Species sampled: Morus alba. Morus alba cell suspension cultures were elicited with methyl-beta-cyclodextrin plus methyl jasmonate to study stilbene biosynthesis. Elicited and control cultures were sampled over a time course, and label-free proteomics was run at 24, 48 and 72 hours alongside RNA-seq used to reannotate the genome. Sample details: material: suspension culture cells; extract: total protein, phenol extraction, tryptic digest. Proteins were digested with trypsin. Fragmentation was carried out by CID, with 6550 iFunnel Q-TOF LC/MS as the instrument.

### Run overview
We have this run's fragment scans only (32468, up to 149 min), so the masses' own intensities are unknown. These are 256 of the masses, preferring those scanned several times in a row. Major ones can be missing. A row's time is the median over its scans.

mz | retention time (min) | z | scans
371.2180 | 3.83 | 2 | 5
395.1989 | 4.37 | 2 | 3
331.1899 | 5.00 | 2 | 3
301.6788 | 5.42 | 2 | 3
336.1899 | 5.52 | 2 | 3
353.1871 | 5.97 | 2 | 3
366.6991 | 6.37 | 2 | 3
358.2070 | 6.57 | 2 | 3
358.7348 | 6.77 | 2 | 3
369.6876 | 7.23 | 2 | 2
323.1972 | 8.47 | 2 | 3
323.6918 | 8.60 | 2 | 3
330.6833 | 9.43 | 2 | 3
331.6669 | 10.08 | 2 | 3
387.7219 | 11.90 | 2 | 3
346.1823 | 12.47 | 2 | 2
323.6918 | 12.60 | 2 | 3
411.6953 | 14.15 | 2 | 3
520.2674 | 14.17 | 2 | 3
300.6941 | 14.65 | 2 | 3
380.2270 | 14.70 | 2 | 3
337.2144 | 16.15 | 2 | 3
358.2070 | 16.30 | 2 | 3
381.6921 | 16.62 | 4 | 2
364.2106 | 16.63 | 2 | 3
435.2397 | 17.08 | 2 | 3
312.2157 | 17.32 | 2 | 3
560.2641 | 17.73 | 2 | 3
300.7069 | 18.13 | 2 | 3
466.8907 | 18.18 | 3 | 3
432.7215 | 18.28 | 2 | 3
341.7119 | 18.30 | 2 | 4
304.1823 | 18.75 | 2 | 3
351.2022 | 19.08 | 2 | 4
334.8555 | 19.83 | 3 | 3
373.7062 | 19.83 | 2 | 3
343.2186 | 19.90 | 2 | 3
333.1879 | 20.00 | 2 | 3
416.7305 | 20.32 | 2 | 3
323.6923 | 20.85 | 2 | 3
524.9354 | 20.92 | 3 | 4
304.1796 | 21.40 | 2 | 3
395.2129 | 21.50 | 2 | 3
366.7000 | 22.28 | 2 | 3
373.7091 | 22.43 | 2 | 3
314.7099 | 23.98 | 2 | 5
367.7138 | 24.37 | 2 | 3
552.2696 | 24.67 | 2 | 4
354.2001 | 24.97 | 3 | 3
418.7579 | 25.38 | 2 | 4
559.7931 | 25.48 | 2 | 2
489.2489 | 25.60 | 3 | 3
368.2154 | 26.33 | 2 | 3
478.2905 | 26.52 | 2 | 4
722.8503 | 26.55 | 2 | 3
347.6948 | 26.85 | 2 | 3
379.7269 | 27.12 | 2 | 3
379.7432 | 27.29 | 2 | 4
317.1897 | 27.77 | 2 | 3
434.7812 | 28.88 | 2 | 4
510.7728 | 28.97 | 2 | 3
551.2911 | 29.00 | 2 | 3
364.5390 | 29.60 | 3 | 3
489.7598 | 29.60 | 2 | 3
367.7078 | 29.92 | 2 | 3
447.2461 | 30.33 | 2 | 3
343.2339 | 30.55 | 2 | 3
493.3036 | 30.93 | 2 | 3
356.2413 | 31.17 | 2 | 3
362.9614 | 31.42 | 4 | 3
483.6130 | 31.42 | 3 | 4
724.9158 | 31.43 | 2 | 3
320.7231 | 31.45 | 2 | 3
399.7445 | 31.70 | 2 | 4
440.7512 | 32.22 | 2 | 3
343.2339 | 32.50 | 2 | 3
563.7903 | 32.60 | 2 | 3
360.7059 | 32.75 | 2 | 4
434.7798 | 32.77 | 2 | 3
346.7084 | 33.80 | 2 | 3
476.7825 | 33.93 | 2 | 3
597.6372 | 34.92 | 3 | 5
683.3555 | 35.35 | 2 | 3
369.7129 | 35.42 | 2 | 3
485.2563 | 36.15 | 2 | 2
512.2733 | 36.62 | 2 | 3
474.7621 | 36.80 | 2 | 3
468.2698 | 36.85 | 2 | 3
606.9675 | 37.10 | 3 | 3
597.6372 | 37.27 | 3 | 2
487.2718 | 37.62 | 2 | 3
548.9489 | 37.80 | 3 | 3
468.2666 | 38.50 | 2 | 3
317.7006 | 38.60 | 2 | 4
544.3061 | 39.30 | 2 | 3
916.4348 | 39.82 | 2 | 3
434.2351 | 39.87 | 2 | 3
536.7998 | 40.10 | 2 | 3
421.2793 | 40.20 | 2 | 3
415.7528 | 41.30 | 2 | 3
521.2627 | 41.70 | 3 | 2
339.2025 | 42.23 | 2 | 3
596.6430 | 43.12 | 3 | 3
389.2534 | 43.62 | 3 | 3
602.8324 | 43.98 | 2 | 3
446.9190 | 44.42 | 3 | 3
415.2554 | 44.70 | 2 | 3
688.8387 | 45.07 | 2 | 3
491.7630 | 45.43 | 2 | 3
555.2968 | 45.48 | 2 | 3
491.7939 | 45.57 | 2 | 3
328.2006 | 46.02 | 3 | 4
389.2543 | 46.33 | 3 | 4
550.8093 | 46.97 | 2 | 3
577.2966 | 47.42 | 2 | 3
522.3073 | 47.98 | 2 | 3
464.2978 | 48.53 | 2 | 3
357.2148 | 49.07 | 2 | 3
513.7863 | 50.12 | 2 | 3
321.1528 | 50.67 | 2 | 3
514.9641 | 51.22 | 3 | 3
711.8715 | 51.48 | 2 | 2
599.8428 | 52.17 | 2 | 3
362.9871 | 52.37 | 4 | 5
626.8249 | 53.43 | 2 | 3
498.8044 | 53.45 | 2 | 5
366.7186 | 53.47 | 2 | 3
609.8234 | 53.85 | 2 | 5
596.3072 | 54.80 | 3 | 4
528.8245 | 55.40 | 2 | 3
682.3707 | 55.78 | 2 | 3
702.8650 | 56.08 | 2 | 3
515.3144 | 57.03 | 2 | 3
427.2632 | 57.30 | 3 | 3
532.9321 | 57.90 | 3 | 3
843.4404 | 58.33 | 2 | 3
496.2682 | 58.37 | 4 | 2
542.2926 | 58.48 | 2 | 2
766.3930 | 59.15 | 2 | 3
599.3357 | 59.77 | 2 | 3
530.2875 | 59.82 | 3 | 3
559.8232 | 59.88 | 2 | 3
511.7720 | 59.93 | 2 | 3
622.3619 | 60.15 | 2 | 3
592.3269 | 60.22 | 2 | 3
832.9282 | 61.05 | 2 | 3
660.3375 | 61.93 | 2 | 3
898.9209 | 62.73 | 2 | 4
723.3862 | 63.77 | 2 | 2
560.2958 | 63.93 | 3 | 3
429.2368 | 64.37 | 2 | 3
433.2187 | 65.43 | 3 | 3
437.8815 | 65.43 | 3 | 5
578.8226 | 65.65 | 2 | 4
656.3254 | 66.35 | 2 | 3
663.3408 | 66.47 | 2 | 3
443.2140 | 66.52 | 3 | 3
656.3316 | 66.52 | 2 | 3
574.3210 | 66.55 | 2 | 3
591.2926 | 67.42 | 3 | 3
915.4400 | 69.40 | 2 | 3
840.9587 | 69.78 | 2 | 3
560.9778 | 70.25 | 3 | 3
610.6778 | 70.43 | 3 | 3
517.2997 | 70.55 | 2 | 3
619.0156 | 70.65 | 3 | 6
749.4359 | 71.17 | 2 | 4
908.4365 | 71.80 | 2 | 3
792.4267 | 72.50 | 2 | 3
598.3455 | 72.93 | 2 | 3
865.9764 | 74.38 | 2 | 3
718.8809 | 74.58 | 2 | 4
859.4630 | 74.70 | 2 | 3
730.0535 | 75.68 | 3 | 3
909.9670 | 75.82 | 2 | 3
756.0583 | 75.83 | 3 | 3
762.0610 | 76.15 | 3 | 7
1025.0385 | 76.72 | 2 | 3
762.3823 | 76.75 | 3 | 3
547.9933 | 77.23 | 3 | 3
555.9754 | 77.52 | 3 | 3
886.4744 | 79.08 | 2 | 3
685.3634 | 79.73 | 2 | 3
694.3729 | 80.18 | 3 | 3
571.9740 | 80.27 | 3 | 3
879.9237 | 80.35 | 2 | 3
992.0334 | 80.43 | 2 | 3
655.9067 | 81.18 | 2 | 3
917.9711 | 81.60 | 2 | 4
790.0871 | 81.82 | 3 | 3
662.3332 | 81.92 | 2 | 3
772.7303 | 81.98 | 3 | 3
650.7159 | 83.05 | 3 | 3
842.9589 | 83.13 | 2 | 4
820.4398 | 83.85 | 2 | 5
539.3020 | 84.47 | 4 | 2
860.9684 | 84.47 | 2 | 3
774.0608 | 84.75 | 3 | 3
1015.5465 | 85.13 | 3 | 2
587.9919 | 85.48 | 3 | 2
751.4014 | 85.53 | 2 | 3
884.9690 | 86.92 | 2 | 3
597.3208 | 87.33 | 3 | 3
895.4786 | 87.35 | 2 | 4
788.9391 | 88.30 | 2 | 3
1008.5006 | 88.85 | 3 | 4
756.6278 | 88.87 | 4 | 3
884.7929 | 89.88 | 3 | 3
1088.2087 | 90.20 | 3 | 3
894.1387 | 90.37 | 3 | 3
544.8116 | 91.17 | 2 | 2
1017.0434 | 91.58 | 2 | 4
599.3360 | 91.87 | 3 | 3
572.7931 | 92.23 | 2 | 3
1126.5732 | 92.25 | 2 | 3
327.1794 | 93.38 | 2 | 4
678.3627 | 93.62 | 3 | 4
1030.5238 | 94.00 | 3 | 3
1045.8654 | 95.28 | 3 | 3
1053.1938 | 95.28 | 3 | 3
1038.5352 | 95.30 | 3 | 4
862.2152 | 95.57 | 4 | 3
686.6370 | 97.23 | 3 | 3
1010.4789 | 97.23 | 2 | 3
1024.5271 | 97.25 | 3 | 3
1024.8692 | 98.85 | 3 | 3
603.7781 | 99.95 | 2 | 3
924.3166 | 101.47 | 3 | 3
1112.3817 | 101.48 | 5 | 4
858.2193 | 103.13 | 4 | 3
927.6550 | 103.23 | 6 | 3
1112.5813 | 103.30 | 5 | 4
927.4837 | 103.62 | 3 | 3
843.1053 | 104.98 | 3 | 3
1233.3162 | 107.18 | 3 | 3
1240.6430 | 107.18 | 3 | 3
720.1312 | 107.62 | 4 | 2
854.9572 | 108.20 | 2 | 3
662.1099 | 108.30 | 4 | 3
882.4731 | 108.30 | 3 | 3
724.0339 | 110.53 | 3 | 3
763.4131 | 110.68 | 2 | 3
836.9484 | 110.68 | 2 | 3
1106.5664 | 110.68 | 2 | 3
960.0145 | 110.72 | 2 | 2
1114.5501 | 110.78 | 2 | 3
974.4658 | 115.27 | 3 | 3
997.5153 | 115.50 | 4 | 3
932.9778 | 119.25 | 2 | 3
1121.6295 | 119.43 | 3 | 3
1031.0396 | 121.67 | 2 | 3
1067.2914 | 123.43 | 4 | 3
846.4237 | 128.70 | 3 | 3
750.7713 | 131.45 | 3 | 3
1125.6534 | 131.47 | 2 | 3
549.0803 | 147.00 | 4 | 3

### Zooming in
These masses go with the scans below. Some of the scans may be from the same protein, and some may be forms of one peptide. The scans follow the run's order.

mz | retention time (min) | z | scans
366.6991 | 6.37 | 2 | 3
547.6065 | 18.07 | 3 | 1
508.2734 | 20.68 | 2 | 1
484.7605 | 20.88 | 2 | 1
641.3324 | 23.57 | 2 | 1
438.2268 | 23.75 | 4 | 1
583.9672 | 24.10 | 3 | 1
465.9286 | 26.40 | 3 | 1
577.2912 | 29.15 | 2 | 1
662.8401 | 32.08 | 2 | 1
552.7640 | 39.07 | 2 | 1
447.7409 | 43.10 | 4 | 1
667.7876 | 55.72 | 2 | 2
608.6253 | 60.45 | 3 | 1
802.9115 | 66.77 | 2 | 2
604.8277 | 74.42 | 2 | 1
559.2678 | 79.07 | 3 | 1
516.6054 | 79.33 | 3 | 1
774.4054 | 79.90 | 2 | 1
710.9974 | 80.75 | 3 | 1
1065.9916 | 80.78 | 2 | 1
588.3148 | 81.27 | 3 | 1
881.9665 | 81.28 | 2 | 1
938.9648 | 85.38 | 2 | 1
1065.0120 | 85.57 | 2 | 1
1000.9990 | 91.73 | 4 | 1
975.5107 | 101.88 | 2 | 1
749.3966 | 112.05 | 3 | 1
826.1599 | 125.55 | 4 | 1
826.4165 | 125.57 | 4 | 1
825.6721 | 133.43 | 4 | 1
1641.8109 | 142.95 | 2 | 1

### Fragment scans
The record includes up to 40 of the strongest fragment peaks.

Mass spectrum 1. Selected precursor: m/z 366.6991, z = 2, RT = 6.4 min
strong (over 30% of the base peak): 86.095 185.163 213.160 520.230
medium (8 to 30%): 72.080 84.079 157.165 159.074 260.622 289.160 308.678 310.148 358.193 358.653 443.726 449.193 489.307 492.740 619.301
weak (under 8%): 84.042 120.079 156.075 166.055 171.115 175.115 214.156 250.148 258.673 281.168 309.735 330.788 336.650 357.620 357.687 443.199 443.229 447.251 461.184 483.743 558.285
Top hit: LVAC(+57.02)GGR 85% or other 15%
Peak assignments: 185.163 is a_2, 520.230 is y_5, 86.095 is L/I immonium, 213.160 is b_2, 72.080 is V immonium, 619.301 is y_6, 310.148 is y_6^2, 449.193 is y_4, 260.622 is y_5^2, 289.160 is y_3, 357.687 is precursor-H2O^2

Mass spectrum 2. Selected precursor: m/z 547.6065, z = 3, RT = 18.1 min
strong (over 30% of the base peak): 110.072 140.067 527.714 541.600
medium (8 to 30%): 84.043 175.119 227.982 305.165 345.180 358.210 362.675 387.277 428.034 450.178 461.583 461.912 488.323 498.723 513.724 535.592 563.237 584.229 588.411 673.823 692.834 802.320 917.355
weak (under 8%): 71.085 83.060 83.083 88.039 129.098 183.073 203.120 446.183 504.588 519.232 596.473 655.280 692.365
Top hit: EESRGNEDHVTVIR 90%
Peak assignments: 541.600 is precursor-H2O^3, 110.072 is H immonium, 527.714 is b_9^2, 488.323 is y_4, 175.119 is y_1, 917.355 is b_8, 387.277 is y_3, 450.178 is b_8-H2O^2, 802.320 is b_7, 84.043 is E-H2O immonium, 504.588 is y_13^3, 655.280 is b_6-H2O, 88.039 is D immonium

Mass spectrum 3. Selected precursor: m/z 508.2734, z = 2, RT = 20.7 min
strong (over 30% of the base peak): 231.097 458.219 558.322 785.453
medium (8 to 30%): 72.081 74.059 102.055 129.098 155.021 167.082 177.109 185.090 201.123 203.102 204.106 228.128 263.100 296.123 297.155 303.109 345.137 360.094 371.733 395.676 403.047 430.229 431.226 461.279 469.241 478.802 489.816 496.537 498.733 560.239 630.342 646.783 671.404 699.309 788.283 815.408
Top hit: TENIPSQVK 99%
Peak assignments: 558.322 is y_5, 231.097 is b_2, 785.453 is y_7, 458.219 is b_4, 671.404 is y_6, 461.279 is y_4, 185.090 is internal PS, 430.229 is a_4, 203.102 is a_2, 345.137 is b_3, 72.081 is V immonium, 102.055 is E immonium, 74.059 is a_1, 167.082 is internal PS-H2O

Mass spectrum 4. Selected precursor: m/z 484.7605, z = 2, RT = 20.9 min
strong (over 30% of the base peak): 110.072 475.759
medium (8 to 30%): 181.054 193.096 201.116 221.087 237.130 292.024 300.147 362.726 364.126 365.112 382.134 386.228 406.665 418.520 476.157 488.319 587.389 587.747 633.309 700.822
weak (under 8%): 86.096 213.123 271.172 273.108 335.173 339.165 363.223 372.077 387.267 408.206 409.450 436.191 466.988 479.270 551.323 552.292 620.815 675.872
Top hit: EDHVTVIR 98%
Peak assignments: 475.759 is precursor-H2O^2, 110.072 is H immonium, 488.319 is y_4, 382.134 is b_3, 362.726 is y_6^2, 364.126 is b_3-H2O, 587.389 is y_5, 387.267 is y_3, 271.172 is y_2-NH3, 86.096 is L/I immonium

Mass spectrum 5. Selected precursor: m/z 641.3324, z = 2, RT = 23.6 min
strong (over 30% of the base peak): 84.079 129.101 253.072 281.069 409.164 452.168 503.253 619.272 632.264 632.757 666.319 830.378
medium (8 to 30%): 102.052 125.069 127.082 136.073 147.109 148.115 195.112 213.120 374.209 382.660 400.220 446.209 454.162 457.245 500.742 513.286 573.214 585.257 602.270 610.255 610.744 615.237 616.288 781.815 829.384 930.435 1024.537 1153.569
Top hit: KEAAESTLAAYK 90%
Peak assignments: 129.101 is y_1-H2O, 400.220 is b_4, 1024.537 is y_10, 1153.569 is y_11, 616.288 is b_6

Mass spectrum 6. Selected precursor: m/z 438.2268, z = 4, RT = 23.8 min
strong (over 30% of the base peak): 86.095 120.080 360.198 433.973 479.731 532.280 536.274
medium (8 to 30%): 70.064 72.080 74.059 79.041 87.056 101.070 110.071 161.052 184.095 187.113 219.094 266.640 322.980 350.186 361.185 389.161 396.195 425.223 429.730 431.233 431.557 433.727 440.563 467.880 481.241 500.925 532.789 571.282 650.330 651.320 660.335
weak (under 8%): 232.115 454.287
Top hit: RPNPNQHNIFTAQGR 90%
Peak assignments: 120.080 is F immonium, 536.274 is b_9^2, 479.731 is b_8^2, 360.198 is y_3, 433.973 is precursor-NH3^4, 86.095 is L/I immonium, 532.280 is y_5, 433.727 is precursor-H2O^4, 431.233 is y_4, 70.064 is P immonium, 651.320 is b_11-H2O^2, 87.056 is N immonium, 74.059 is T immonium, 101.070 is Q immonium, 110.071 is H immonium, 440.563 is b_11^3, 660.335 is b_11^2

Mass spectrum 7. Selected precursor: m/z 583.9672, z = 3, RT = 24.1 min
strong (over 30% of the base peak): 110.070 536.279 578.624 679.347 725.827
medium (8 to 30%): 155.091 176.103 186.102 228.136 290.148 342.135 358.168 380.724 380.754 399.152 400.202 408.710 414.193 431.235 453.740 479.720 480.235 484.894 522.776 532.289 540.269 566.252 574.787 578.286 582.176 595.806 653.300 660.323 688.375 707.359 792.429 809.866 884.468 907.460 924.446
Same neutral mass as scan 6, at another charge and at about the same time. Recurring here: scan 6's b_9^2, b_11^2, y_4 and y_5.
Top hit: RPNPNQHNIFTAQGR 99%
Peak assignments: 110.070 is H immonium, 679.347 is y_6, 536.279 is b_9^2, 532.289 is y_5, 707.359 is b_6, 290.148 is b_5^2, 792.429 is y_7, 578.286 is precursor-NH3^3, 414.193 is b_7-NH3^2, 453.740 is y_8^2, 660.323 is b_11^2, 358.168 is internal TAQG, 431.235 is y_4

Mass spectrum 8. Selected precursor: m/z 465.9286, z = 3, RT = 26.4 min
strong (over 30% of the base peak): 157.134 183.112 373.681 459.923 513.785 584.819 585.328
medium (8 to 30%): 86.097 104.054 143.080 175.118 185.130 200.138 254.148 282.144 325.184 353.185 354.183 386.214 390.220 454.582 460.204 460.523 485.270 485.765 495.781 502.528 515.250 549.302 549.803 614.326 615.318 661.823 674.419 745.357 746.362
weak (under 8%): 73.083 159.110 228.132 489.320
Top hit: QVAAGGTHSVVLTR 90%
Peak assignments: 459.923 is precursor-H2O^3, 584.819 is y_12^2, 513.785 is y_10^2, 86.097 is L/I immonium, 200.138 is a_2, 549.803 is y_11^2 M+1, 674.419 is y_6, 549.302 is y_11^2, 143.080 is internal AA, 175.118 is y_1, 282.144 is b_3-NH3, 485.270 is y_9^2, 353.185 is b_4-NH3, 228.132 is b_2

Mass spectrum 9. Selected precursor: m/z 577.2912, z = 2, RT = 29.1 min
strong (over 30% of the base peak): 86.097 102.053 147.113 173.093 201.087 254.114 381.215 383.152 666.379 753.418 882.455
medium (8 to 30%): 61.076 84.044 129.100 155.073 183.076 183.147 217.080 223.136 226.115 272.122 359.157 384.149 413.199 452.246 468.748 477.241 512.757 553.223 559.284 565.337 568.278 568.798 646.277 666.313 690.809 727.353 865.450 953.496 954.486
Top hit: EAAESTLAAYK 99%
Peak assignments: 201.087 is b_2, 102.053 is a_1, 753.418 is y_7, 383.152 is b_4-H2O, 173.093 is a_2, 666.379 is y_6, 254.114 is b_3-H2O, 86.097 is L/I immonium, 147.113 is y_1, 381.215 is y_3, 882.455 is y_8, 183.076 is b_2-H2O, 953.496 is y_9, 568.278 is precursor-H2O^2, 452.246 is y_4, 565.337 is y_5, 272.122 is b_3, 84.044 is E-H2O immonium, 217.080 is internal ES, 359.157 is internal AAES, 129.100 is y_1-H2O

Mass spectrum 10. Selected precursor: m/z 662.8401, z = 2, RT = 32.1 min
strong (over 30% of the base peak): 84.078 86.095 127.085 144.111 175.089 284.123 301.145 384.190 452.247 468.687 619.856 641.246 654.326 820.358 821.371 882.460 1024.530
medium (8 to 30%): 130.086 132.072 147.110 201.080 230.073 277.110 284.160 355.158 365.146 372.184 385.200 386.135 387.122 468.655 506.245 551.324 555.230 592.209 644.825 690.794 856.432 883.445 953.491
Top hit: K(+43.01)EAAESTLAAYK 40% or other 60%
Peak assignments: 654.326 is precursor-NH3^2, 284.123 is b_2-NH3, 1024.530 is y_10, 301.145 is b_2, 882.460 is y_8, 452.247 is y_4, 144.111 is a_1, 86.095 is L/I immonium, 953.491 is y_9, 372.184 is b_3, 130.086 is y_1-NH3, 355.158 is b_3-NH3

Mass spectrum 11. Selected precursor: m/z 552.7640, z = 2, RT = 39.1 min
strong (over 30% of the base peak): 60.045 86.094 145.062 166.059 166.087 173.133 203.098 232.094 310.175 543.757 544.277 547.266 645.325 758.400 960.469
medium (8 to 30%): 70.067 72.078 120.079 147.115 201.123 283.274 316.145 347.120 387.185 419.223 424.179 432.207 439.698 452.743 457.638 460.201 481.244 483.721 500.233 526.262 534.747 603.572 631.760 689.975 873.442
Top hit: SGSDLSTFYK 98%
Peak assignments: 645.325 is y_5, 145.062 is b_2, 543.757 is precursor-H2O^2, 86.094 is L/I immonium, 60.045 is a_1, 758.400 is y_6, 232.094 is b_3, 960.469 is y_8, 310.175 is y_2, 460.201 is b_5, 147.115 is y_1, 873.442 is y_7, 347.120 is b_4, 432.207 is a_5, 201.123 is internal LS, 120.079 is F immonium

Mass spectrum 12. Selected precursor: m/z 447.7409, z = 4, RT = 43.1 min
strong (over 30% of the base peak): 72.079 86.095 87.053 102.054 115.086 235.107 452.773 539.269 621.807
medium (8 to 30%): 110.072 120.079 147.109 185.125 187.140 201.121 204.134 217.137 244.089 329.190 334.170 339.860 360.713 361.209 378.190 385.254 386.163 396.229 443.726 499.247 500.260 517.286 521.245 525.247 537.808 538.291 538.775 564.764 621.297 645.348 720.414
Top hit: AAQDIANAELAPTHPIR 90%
Peak assignments: 86.095 is L/I immonium, 102.054 is E immonium, 452.773 is y_8^2, 115.086 is a_2, 110.072 is H immonium, 499.247 is b_5, 396.229 is y_7^2, 517.286 is y_9^2, 386.163 is b_4, 720.414 is y_6, 645.348 is y_12^2, 385.254 is y_3, 360.713 is y_6^2

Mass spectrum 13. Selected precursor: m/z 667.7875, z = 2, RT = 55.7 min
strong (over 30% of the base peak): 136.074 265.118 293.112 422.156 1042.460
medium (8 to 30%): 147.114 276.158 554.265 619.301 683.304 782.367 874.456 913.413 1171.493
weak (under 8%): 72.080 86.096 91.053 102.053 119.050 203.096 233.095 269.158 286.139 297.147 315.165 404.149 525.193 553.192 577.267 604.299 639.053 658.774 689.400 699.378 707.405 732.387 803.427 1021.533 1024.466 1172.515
Top hit: YEEMVEFMEK 99%
Peak assignments: 293.112 is b_2, 136.074 is Y immonium, 265.118 is a_2, 1042.460 is y_8, 422.156 is b_3, 683.304 is y_5, 913.413 is y_7, 782.367 is y_6, 554.265 is y_4, 1171.493 is y_9, 147.114 is y_1, 276.158 is y_2, 658.774 is precursor-H2O^2, 553.192 is b_4, 1024.466 is y_8-H2O, 72.080 is V immonium, 404.149 is b_3-H2O
Further peaks fit a co-eluting peptide: AGSVFAALGSDGGVK (2+), giving 315.165 is b_4, 619.301 is y_7, 732.387 is y_8, 803.427 is y_9, 874.456 is y_10, 1021.533 is y_11

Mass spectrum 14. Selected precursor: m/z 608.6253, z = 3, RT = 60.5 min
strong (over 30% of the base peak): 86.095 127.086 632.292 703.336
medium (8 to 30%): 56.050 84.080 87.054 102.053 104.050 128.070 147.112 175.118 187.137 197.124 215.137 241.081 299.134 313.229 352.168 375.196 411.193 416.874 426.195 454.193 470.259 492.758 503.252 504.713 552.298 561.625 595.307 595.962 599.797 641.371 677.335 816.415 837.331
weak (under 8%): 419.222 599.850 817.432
Top hit: EENVYMAK(+43.01)LAEQAER 90%
Peak assignments: 86.095 is L/I immonium, 703.336 is y_6, 632.292 is y_5, 816.415 is y_7, 87.054 is N immonium, 352.168 is y_6^2, 102.053 is a_1, 241.081 is b_2-H2O, 104.050 is M immonium, 175.118 is y_1, 503.252 is y_4, 375.196 is y_3, 504.713 is b_8^2, 454.193 is b_4-H2O, 595.307 is y_10^2, 837.331 is b_7

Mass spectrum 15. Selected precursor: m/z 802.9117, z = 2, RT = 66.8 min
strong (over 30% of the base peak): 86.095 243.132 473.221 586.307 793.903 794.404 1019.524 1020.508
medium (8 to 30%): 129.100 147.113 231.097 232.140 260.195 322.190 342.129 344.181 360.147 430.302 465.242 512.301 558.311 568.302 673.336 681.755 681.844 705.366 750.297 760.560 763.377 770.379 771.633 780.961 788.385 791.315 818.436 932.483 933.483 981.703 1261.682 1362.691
Top hit: IETELSNIC(+57.02)DGILK 99%
Peak assignments: 243.132 is b_2, 794.404 is precursor-NH3^2, 586.307 is b_5, 473.221 is b_4, 1019.524 is y_9, 86.095 is L/I immonium, 793.903 is precursor-H2O^2, 705.366 is y_6, 147.113 is y_1, 260.195 is y_2, 1362.691 is y_12, 681.844 is y_12^2, 231.097 is internal ET, 933.483 is y_8 M+1, 558.311 is a_5, 344.181 is b_3, 430.302 is y_4, 932.483 is y_8, 673.336 is b_6, 568.302 is b_5-H2O, 818.436 is y_7

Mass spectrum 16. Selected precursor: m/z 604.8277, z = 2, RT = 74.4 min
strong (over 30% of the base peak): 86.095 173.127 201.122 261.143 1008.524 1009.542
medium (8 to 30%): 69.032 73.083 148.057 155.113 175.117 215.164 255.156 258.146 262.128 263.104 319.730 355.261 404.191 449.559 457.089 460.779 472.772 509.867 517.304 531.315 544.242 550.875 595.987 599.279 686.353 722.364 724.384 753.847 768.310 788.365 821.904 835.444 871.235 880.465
Top hit: unidentified

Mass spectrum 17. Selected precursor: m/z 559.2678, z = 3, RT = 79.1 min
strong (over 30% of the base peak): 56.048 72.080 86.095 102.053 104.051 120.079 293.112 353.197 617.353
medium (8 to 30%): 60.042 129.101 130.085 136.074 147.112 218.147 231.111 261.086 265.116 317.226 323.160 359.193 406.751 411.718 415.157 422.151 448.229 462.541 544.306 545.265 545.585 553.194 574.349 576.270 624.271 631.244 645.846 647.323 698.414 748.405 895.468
Against scan 13, the neutral mass is about 341.22 Da heavier. The peaks in common include that scan's b_2, b_3, b_4 and y_1. Moved by the same mass: that scan's y_4 to 895.468 (y_7 here).
Top hit: YEEMVEFMEK(+43.01)VAK 90%
Peak assignments: 120.079 is F immonium, 102.053 is E immonium, 104.051 is M immonium, 72.080 is V immonium, 293.112 is b_2, 617.353 is y_5, 553.194 is b_4, 136.074 is Y immonium, 265.116 is a_2, 130.085 is y_1-NH3, 422.151 is b_3, 129.101 is y_1-H2O, 895.468 is y_7, 218.147 is y_2, 147.112 is y_1, 748.405 is y_6

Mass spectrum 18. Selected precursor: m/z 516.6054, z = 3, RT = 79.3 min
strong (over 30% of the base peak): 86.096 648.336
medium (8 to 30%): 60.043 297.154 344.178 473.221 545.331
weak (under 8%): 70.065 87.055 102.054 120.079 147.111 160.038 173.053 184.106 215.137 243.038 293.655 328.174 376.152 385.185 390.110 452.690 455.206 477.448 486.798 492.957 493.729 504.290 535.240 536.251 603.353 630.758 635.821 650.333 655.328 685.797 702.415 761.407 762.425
Against scan 15, this peptide measures about 57.01 Da lighter. Shared peaks include that scan's b_3, b_4 and y_1. Moved by the same mass: that scan's y_6 to 648.336, y_7 to 761.407.
Top hit: IETELSNICDGILK 85% or other 15%
Peak assignments: 86.096 is L/I immonium, 648.336 is y_6, 473.221 is b_4, 545.331 is y_5, 344.178 is b_3, 60.043 is S immonium, 87.055 is N immonium, 215.137 is a_2, 455.206 is b_4-H2O, 655.328 is b_6-H2O, 173.053 is internal DG, 761.407 is y_7, 147.111 is y_1, 102.054 is E immonium

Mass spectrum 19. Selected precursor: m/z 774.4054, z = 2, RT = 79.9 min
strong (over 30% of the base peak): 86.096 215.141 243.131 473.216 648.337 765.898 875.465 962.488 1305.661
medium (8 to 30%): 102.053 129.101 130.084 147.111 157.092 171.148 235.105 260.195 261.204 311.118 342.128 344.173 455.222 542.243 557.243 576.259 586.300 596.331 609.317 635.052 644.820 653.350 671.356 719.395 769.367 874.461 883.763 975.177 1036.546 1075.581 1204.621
The same neutral mass as scan 18, in a different charge state. Recurring here: that scan's b_3, b_4, y_1 and y_6.
Top hit: IETELSNICDGILK 99%
Peak assignments: 86.096 is L/I immonium, 215.141 is a_2, 962.488 is y_9, 473.216 is b_4, 1305.661 is y_12, 243.131 is b_2, 648.337 is y_6, 875.465 is y_8, 765.898 is precursor-NH3^2, 1075.581 is y_10, 147.111 is y_1, 129.101 is y_1-H2O, 653.350 is y_12^2, 1204.621 is y_11, 455.222 is b_4-H2O, 344.173 is b_3, 586.300 is b_5, 260.195 is y_2, 644.820 is y_12-NH3^2, 769.367 is b_7-H2O, 102.053 is E immonium, 130.084 is y_1-NH3

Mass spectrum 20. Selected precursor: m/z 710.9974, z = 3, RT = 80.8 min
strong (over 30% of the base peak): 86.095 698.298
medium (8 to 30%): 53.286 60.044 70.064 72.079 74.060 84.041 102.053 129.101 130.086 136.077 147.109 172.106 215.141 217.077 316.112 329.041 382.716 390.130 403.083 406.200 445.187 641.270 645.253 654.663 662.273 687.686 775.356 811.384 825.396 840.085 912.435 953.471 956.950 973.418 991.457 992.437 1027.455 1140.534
Top hit: QAFDEAISELDTLGEDSYK 99%
Peak assignments: 86.095 is L/I immonium, 698.298 is y_6, 102.053 is E immonium, 811.384 is y_7, 641.270 is y_5, 60.044 is S immonium, 775.356 is b_7, 912.435 is y_8, 1140.534 is y_10, 74.060 is y_1^2, 1027.455 is y_9, 129.101 is y_1-H2O, 645.253 is b_6-NH3, 316.112 is internal DEA, 662.273 is b_6, 136.077 is Y immonium, 130.086 is y_1-NH3, 406.200 is y_7^2, 973.418 is b_9-H2O, 172.106 is a_2

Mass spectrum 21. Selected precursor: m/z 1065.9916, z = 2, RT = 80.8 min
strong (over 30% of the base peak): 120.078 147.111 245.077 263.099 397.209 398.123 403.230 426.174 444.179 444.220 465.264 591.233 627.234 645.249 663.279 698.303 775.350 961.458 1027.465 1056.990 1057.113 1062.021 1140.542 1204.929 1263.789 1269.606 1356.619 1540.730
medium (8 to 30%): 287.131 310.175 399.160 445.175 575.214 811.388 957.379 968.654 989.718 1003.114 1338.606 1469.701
The same neutral mass as scan 20, in a different charge state and at about the same time. The peaks in common include scan 20's b_7, y_6, y_7, y_9 and y_10.
Top hit: QAFDEAISELDTLGEDSYK 99%
Peak assignments: 1056.990 is precursor-H2O^2, 1356.619 is y_12, 1140.542 is y_10, 1540.730 is y_14, 245.077 is internal DE, 1027.465 is y_9, 698.303 is y_6, 775.350 is b_7, 397.209 is y_3, 147.111 is y_1, 645.249 is b_6-NH3, 591.233 is b_5, 1269.606 is y_11, 445.175 is b_4-NH3, 811.388 is y_7, 1469.701 is y_13, 310.175 is y_2, 1338.606 is y_12-H2O

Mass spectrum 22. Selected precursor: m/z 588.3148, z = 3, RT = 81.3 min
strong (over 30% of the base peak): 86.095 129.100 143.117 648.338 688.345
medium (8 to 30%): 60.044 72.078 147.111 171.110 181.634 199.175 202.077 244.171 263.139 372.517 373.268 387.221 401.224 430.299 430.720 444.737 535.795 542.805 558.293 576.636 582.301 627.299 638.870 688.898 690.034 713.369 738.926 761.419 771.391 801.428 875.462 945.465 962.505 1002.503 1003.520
Compared with scan 19, the neutral mass is about 215.13 Da heavier. Recurring here: that scan's y_1, y_6, y_8 and y_9. Shifted by that mass: that scan's b_4 to 688.345 (b_6 here), b_5 to 801.428 (b_7 here).
Top hit: SKIETELSNICDGILK 90%
Peak assignments: 86.095 is L/I immonium, 648.338 is y_6, 129.100 is y_1-H2O, 688.345 is b_6, 143.117 is internal GI-CO, 761.419 is y_7, 1002.503 is b_9, 444.737 is b_8^2, 875.462 is y_8, 582.301 is precursor-H2O^3, 60.044 is a_1, 801.428 is b_7, 147.111 is y_1, 558.293 is b_10^2, 962.505 is y_9, 401.224 is b_7^2, 430.299 is y_4, 945.465 is y_9-NH3, 171.110 is internal GI

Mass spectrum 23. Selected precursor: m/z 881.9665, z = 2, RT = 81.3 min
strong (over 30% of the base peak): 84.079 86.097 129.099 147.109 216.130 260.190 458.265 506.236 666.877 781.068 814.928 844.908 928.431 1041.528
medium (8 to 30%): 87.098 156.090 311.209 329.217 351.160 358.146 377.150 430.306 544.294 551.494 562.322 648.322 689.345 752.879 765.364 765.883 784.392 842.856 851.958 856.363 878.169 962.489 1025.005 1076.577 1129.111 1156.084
Top hit: SKIETELSNICDGILK 75% or other 25%
Peak assignments: 458.265 is b_4, 86.097 is L/I immonium, 765.883 is y_14-NH3^2, 329.217 is b_3, 430.306 is y_4, 962.489 is y_9, 311.209 is b_3-H2O

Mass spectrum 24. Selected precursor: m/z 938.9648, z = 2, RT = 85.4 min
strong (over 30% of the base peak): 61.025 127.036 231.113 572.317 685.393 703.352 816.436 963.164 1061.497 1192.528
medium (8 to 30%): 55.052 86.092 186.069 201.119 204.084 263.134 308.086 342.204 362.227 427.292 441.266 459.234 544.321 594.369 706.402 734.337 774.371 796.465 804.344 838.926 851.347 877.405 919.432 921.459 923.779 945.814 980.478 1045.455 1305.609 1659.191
Top hit: MVVELIMPIAC(+57.02)EQGMR 90%
Peak assignments: 1061.497 is y_9, 231.113 is b_2, 572.317 is b_5, 685.393 is b_6, 816.436 is b_7, 1192.528 is y_10, 459.234 is b_4, 851.347 is y_7, 1305.609 is y_11, 342.204 is internal VEL, 774.371 is y_13^2

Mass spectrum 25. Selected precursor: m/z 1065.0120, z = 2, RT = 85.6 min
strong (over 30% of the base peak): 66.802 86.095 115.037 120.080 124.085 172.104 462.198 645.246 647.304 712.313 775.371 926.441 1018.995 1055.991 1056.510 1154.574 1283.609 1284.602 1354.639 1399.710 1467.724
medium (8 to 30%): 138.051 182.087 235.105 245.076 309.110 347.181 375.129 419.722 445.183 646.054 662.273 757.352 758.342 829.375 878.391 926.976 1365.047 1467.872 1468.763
Top hit: QAFDEAIAELDTLGEESYK 90%
Peak assignments: 1354.639 is y_12, 712.313 is y_6, 775.371 is b_7, 462.198 is b_4, 1055.991 is precursor-H2O^2, 120.080 is F immonium, 86.095 is L/I immonium, 1467.724 is y_13, 926.441 is y_8, 1154.574 is y_10, 1284.602 is y_11 M+1, 1283.609 is y_11, 645.246 is b_6-NH3, 662.273 is b_6, 829.375 is b_8-NH3, 758.342 is b_7-NH3, 245.076 is internal DE, 757.352 is b_7-H2O

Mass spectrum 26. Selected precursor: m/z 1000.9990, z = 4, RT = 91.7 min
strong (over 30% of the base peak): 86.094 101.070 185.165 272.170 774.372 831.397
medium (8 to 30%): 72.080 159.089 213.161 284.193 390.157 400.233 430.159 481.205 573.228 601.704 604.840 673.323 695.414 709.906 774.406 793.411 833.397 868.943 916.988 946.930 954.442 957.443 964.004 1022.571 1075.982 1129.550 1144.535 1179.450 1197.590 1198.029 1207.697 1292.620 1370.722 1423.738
Top hit: VIAVGAFHNLALQEDGTLWAWGNNEYGQLGTGDTQPR via the M+2 peak 80% or other 20%
Peak assignments: 86.094 is L/I immonium, 831.397 is y_8, 272.170 is y_2, 185.165 is a_2, 774.372 is y_7, 101.070 is Q immonium, 946.930 is y_17^2, 159.089 is W immonium, 1129.550 is y_11, 673.323 is y_6, 1292.620 is y_12, 400.233 is y_3, 284.193 is b_3, 916.988 is b_18-NH3^2, 213.161 is b_2, 72.080 is V immonium, 1022.571 is b_10, 868.943 is b_17^2

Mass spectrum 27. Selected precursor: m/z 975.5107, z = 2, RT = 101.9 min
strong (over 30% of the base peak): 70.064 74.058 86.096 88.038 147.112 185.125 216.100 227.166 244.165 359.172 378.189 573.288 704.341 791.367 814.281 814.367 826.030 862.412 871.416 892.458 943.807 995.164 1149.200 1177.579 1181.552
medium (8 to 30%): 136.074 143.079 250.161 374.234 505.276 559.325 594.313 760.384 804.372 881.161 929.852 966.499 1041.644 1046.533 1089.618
Top hit: TTLTAALTMALASMGNSAPK 90%
Peak assignments: 244.165 is y_2, 862.412 is y_9, 791.367 is y_8, 147.112 is y_1, 704.341 is y_7, 86.096 is L/I immonium, 573.288 is y_6, 70.064 is P immonium, 1177.579 is y_12, 1046.533 is y_11, 966.499 is precursor-H2O^2

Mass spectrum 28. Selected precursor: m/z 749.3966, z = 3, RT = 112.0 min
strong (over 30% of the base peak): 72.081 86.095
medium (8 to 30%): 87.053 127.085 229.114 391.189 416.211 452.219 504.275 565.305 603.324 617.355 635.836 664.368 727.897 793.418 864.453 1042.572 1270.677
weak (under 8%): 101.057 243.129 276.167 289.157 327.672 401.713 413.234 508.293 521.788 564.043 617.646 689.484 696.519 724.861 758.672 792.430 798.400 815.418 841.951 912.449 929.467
Top hit: IETELSNIC(+57.02)DGILK(+43.01)LLDTR 30% or other 70%
Peak assignments: 86.095 is L/I immonium, 391.189 is y_3, 617.355 is y_5, 504.275 is y_4, 87.053 is N immonium, 243.129 is b_2, 815.418 is b_14^2, 276.167 is y_2

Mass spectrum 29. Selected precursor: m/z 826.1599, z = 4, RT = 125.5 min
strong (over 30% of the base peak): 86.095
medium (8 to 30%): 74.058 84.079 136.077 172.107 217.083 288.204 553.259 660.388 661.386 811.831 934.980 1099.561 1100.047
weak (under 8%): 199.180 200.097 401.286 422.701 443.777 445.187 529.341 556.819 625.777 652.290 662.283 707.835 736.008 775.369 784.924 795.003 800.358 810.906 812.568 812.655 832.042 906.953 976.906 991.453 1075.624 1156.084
Top hit: QAFDEAISELDTLGEDSYKDSTLIMQLLR 90%
Peak assignments: 86.095 is L/I immonium, 934.980 is y_16^2, 136.077 is Y immonium, 288.204 is y_2, 1099.561 is y_19^2, 660.388 is y_5, 172.107 is a_2, 217.083 is internal SE, 775.369 is b_7, 529.341 is y_4, 991.453 is b_9, 662.283 is b_6, 401.286 is y_3, 1156.084 is y_20^2, 443.777 is y_7^2

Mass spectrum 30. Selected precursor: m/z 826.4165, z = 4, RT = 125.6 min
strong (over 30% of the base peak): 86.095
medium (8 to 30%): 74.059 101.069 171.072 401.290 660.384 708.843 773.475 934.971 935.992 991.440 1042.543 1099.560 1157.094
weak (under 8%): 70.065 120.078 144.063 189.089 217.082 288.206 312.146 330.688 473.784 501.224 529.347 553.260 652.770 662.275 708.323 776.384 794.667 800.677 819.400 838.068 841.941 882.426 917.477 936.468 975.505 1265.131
Top hit: QAFDEAISELDTLGEDSYKDSTLIMQLLR via the M+1 peak 90%
Peak assignments: 86.095 is L/I immonium, 660.384 is y_5, 934.971 is y_16^2, 1099.560 is y_19^2, 101.069 is a_1, 401.290 is y_3, 991.440 is b_9, 773.475 is y_6, 189.089 is internal ST, 662.275 is b_6, 776.384 is y_27^4, 529.347 is y_4, 217.082 is internal SE, 288.206 is y_2, 841.941 is y_14^2

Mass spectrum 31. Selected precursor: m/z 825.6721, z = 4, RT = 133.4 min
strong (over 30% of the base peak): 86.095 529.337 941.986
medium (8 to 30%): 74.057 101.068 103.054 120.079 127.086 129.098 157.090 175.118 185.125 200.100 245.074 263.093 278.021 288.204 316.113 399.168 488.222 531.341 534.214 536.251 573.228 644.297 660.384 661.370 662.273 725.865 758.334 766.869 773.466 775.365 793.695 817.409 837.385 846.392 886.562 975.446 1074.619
Top hit: QAFDEAIAELDTLGEESYKDSTLIMQLLR 90%
Peak assignments: 86.095 is L/I immonium, 941.986 is y_16^2, 529.337 is y_4, 288.204 is y_2, 660.384 is y_5, 662.273 is b_6, 175.118 is y_1, 975.446 is b_9, 758.334 is b_7-NH3, 200.100 is b_2, 573.228 is b_5-H2O, 846.392 is b_8, 245.074 is internal DE, 773.466 is y_6, 775.365 is b_7, 316.113 is internal DEA, 120.079 is F immonium, 886.562 is y_7, 1074.619 is y_9

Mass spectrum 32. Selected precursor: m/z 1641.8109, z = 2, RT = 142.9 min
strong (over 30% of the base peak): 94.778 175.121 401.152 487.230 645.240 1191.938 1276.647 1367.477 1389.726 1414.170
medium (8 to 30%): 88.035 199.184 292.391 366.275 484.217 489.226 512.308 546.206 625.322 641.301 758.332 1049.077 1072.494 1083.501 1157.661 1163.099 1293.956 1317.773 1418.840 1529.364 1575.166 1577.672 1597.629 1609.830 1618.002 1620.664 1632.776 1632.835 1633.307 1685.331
Top hit: (-17.03)-QAFDEAIAELDTLGEESYKDSTLIMQLLR 60% or other 40%
Peak assignments: 175.121 is y_1, 645.240 is b_6, 1317.773 is y_11, 1633.307 is precursor-NH3^2, 1632.776 is precursor-H2O^2, 1163.099 is y_20^2, 758.332 is b_7

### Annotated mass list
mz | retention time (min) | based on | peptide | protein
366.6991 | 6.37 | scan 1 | LVAC(+57.02)GGR | 14-3-3 protein 4 (W9RXJ7)
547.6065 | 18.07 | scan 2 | EESRGNEDHVTVIR | a variant or close relative of 14-3-3 protein 4 (W9RXJ7)
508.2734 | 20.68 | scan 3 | TENIPSQVK | 14-3-3 protein 4 (W9RXJ7)
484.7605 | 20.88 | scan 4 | EDHVTVIR | a variant or close relative of 14-3-3 protein 4 (W9RXJ7)
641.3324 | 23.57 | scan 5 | KEAAESTLAAYK | a variant or close relative of 14-3-3 protein 4 (W9RXJ7)
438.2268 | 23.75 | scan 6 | RPNPNQHNIFTAQGR | Pectinesterase (W9QFI6)
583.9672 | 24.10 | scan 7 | RPNPNQHNIFTAQGR | Pectinesterase (W9QFI6)
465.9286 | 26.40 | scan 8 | QVAAGGTHSVVLTR | 14-3-3 protein 4 (W9RXJ7)
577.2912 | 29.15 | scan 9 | EAAESTLAAYK | a variant or close relative of 14-3-3 protein 4 (W9RXJ7)
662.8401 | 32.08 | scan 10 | K(+43.01)EAAESTLAAYK (only a guess) | a variant or close relative of 14-3-3 protein 4 (W9RXJ7), if the peptide is right
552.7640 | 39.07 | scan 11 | SGSDLSTFYK | Pectinesterase (W9QFI6)
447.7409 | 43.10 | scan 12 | AAQDIANAELAPTHPIR | a variant or close relative of 14-3-3 protein 4 (W9RXJ7)
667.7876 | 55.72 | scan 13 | YEEMVEFMEK | 14-3-3 protein 4 (W9RXJ7)
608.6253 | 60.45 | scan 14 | EENVYMAK(+43.01)LAEQAER | 14-3-3 protein 4 (W9RXJ7)
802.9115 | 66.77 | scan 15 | IETELSNIC(+57.02)DGILK | a variant or close relative of 14-3-3 protein 4 (W9RXJ7)
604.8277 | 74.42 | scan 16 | unknown | -
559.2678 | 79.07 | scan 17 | YEEMVEFMEK(+43.01)VAK | 14-3-3 protein 4 (W9RXJ7)
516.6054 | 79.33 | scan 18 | IETELSNICDGILK | a variant or close relative of 14-3-3 protein 4 (W9RXJ7)
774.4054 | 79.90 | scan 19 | IETELSNICDGILK | a variant or close relative of 14-3-3 protein 4 (W9RXJ7)
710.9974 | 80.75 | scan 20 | QAFDEAISELDTLGEDSYK | 14-3-3 protein 4 (W9RXJ7)
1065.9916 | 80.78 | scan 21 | QAFDEAISELDTLGEDSYK | 14-3-3 protein 4 (W9RXJ7)
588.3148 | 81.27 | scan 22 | SKIETELSNICDGILK | a variant or close relative of 14-3-3 protein 4 (W9RXJ7)
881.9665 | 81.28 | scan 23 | SKIETELSNICDGILK (uncertain) | a variant or close relative of 14-3-3 protein 4 (W9RXJ7), if the peptide is right
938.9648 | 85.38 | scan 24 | MVVELIMPIAC(+57.02)EQGMR | Elongation factor Tu (W9S434)
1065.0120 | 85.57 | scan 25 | QAFDEAIAELDTLGEESYK | a variant or close relative of 14-3-3 protein 4 (W9RXJ7)
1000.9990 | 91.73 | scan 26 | VIAVGAFHNLALQEDGTLWAWGNNEYGQLGTGDTQPR via the M+2 peak (uncertain) | 14-3-3 protein 4 (W9RXJ7), if the peptide is right
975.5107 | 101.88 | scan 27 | TTLTAALTMALASMGNSAPK | Elongation factor Tu (W9S434)
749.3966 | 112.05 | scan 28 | IETELSNIC(+57.02)DGILK(+43.01)LLDTR (only a guess) | a variant or close relative of 14-3-3 protein 4 (W9RXJ7), if the peptide is right
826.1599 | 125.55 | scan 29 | QAFDEAISELDTLGEDSYKDSTLIMQLLR | 14-3-3 protein 4 (W9RXJ7)
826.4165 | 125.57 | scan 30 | QAFDEAISELDTLGEDSYKDSTLIMQLLR via the M+1 peak | 14-3-3 protein 4 (W9RXJ7)
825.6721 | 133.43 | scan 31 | QAFDEAIAELDTLGEESYKDSTLIMQLLR | a variant or close relative of 14-3-3 protein 4 (W9RXJ7)
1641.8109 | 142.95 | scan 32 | (-17.03)-QAFDEAIAELDTLGEESYKDSTLIMQLLR (uncertain) | a variant or close relative of 14-3-3 protein 4 (W9RXJ7), if the peptide is right

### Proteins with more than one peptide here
- Scans 1, 2, 3, 4, 5, 8, 9, 12, 13, 14, 15, 17, 18, 19, 20, 21, 22, 25, 29, 30 and 31: 17 peptides of 14-3-3 protein 4 (L484_008661, W9RXJ7, Morus notabilis) or of its close relatives. Scans 10, 23, 26, 28 and 32 may belong here too.
- Scans 6, 7 and 11: 2 peptides of Pectinesterase (L484_011120, W9QFI6, Morus notabilis). These scans cover residues 352-361 and 409-423 of its 553 residues.
- Scans 24 and 27: 2 peptides of Elongation factor Tu (L484_001831, W9S434, Morus notabilis). These scans cover residues 98-117 and 446-461 of its 481 residues.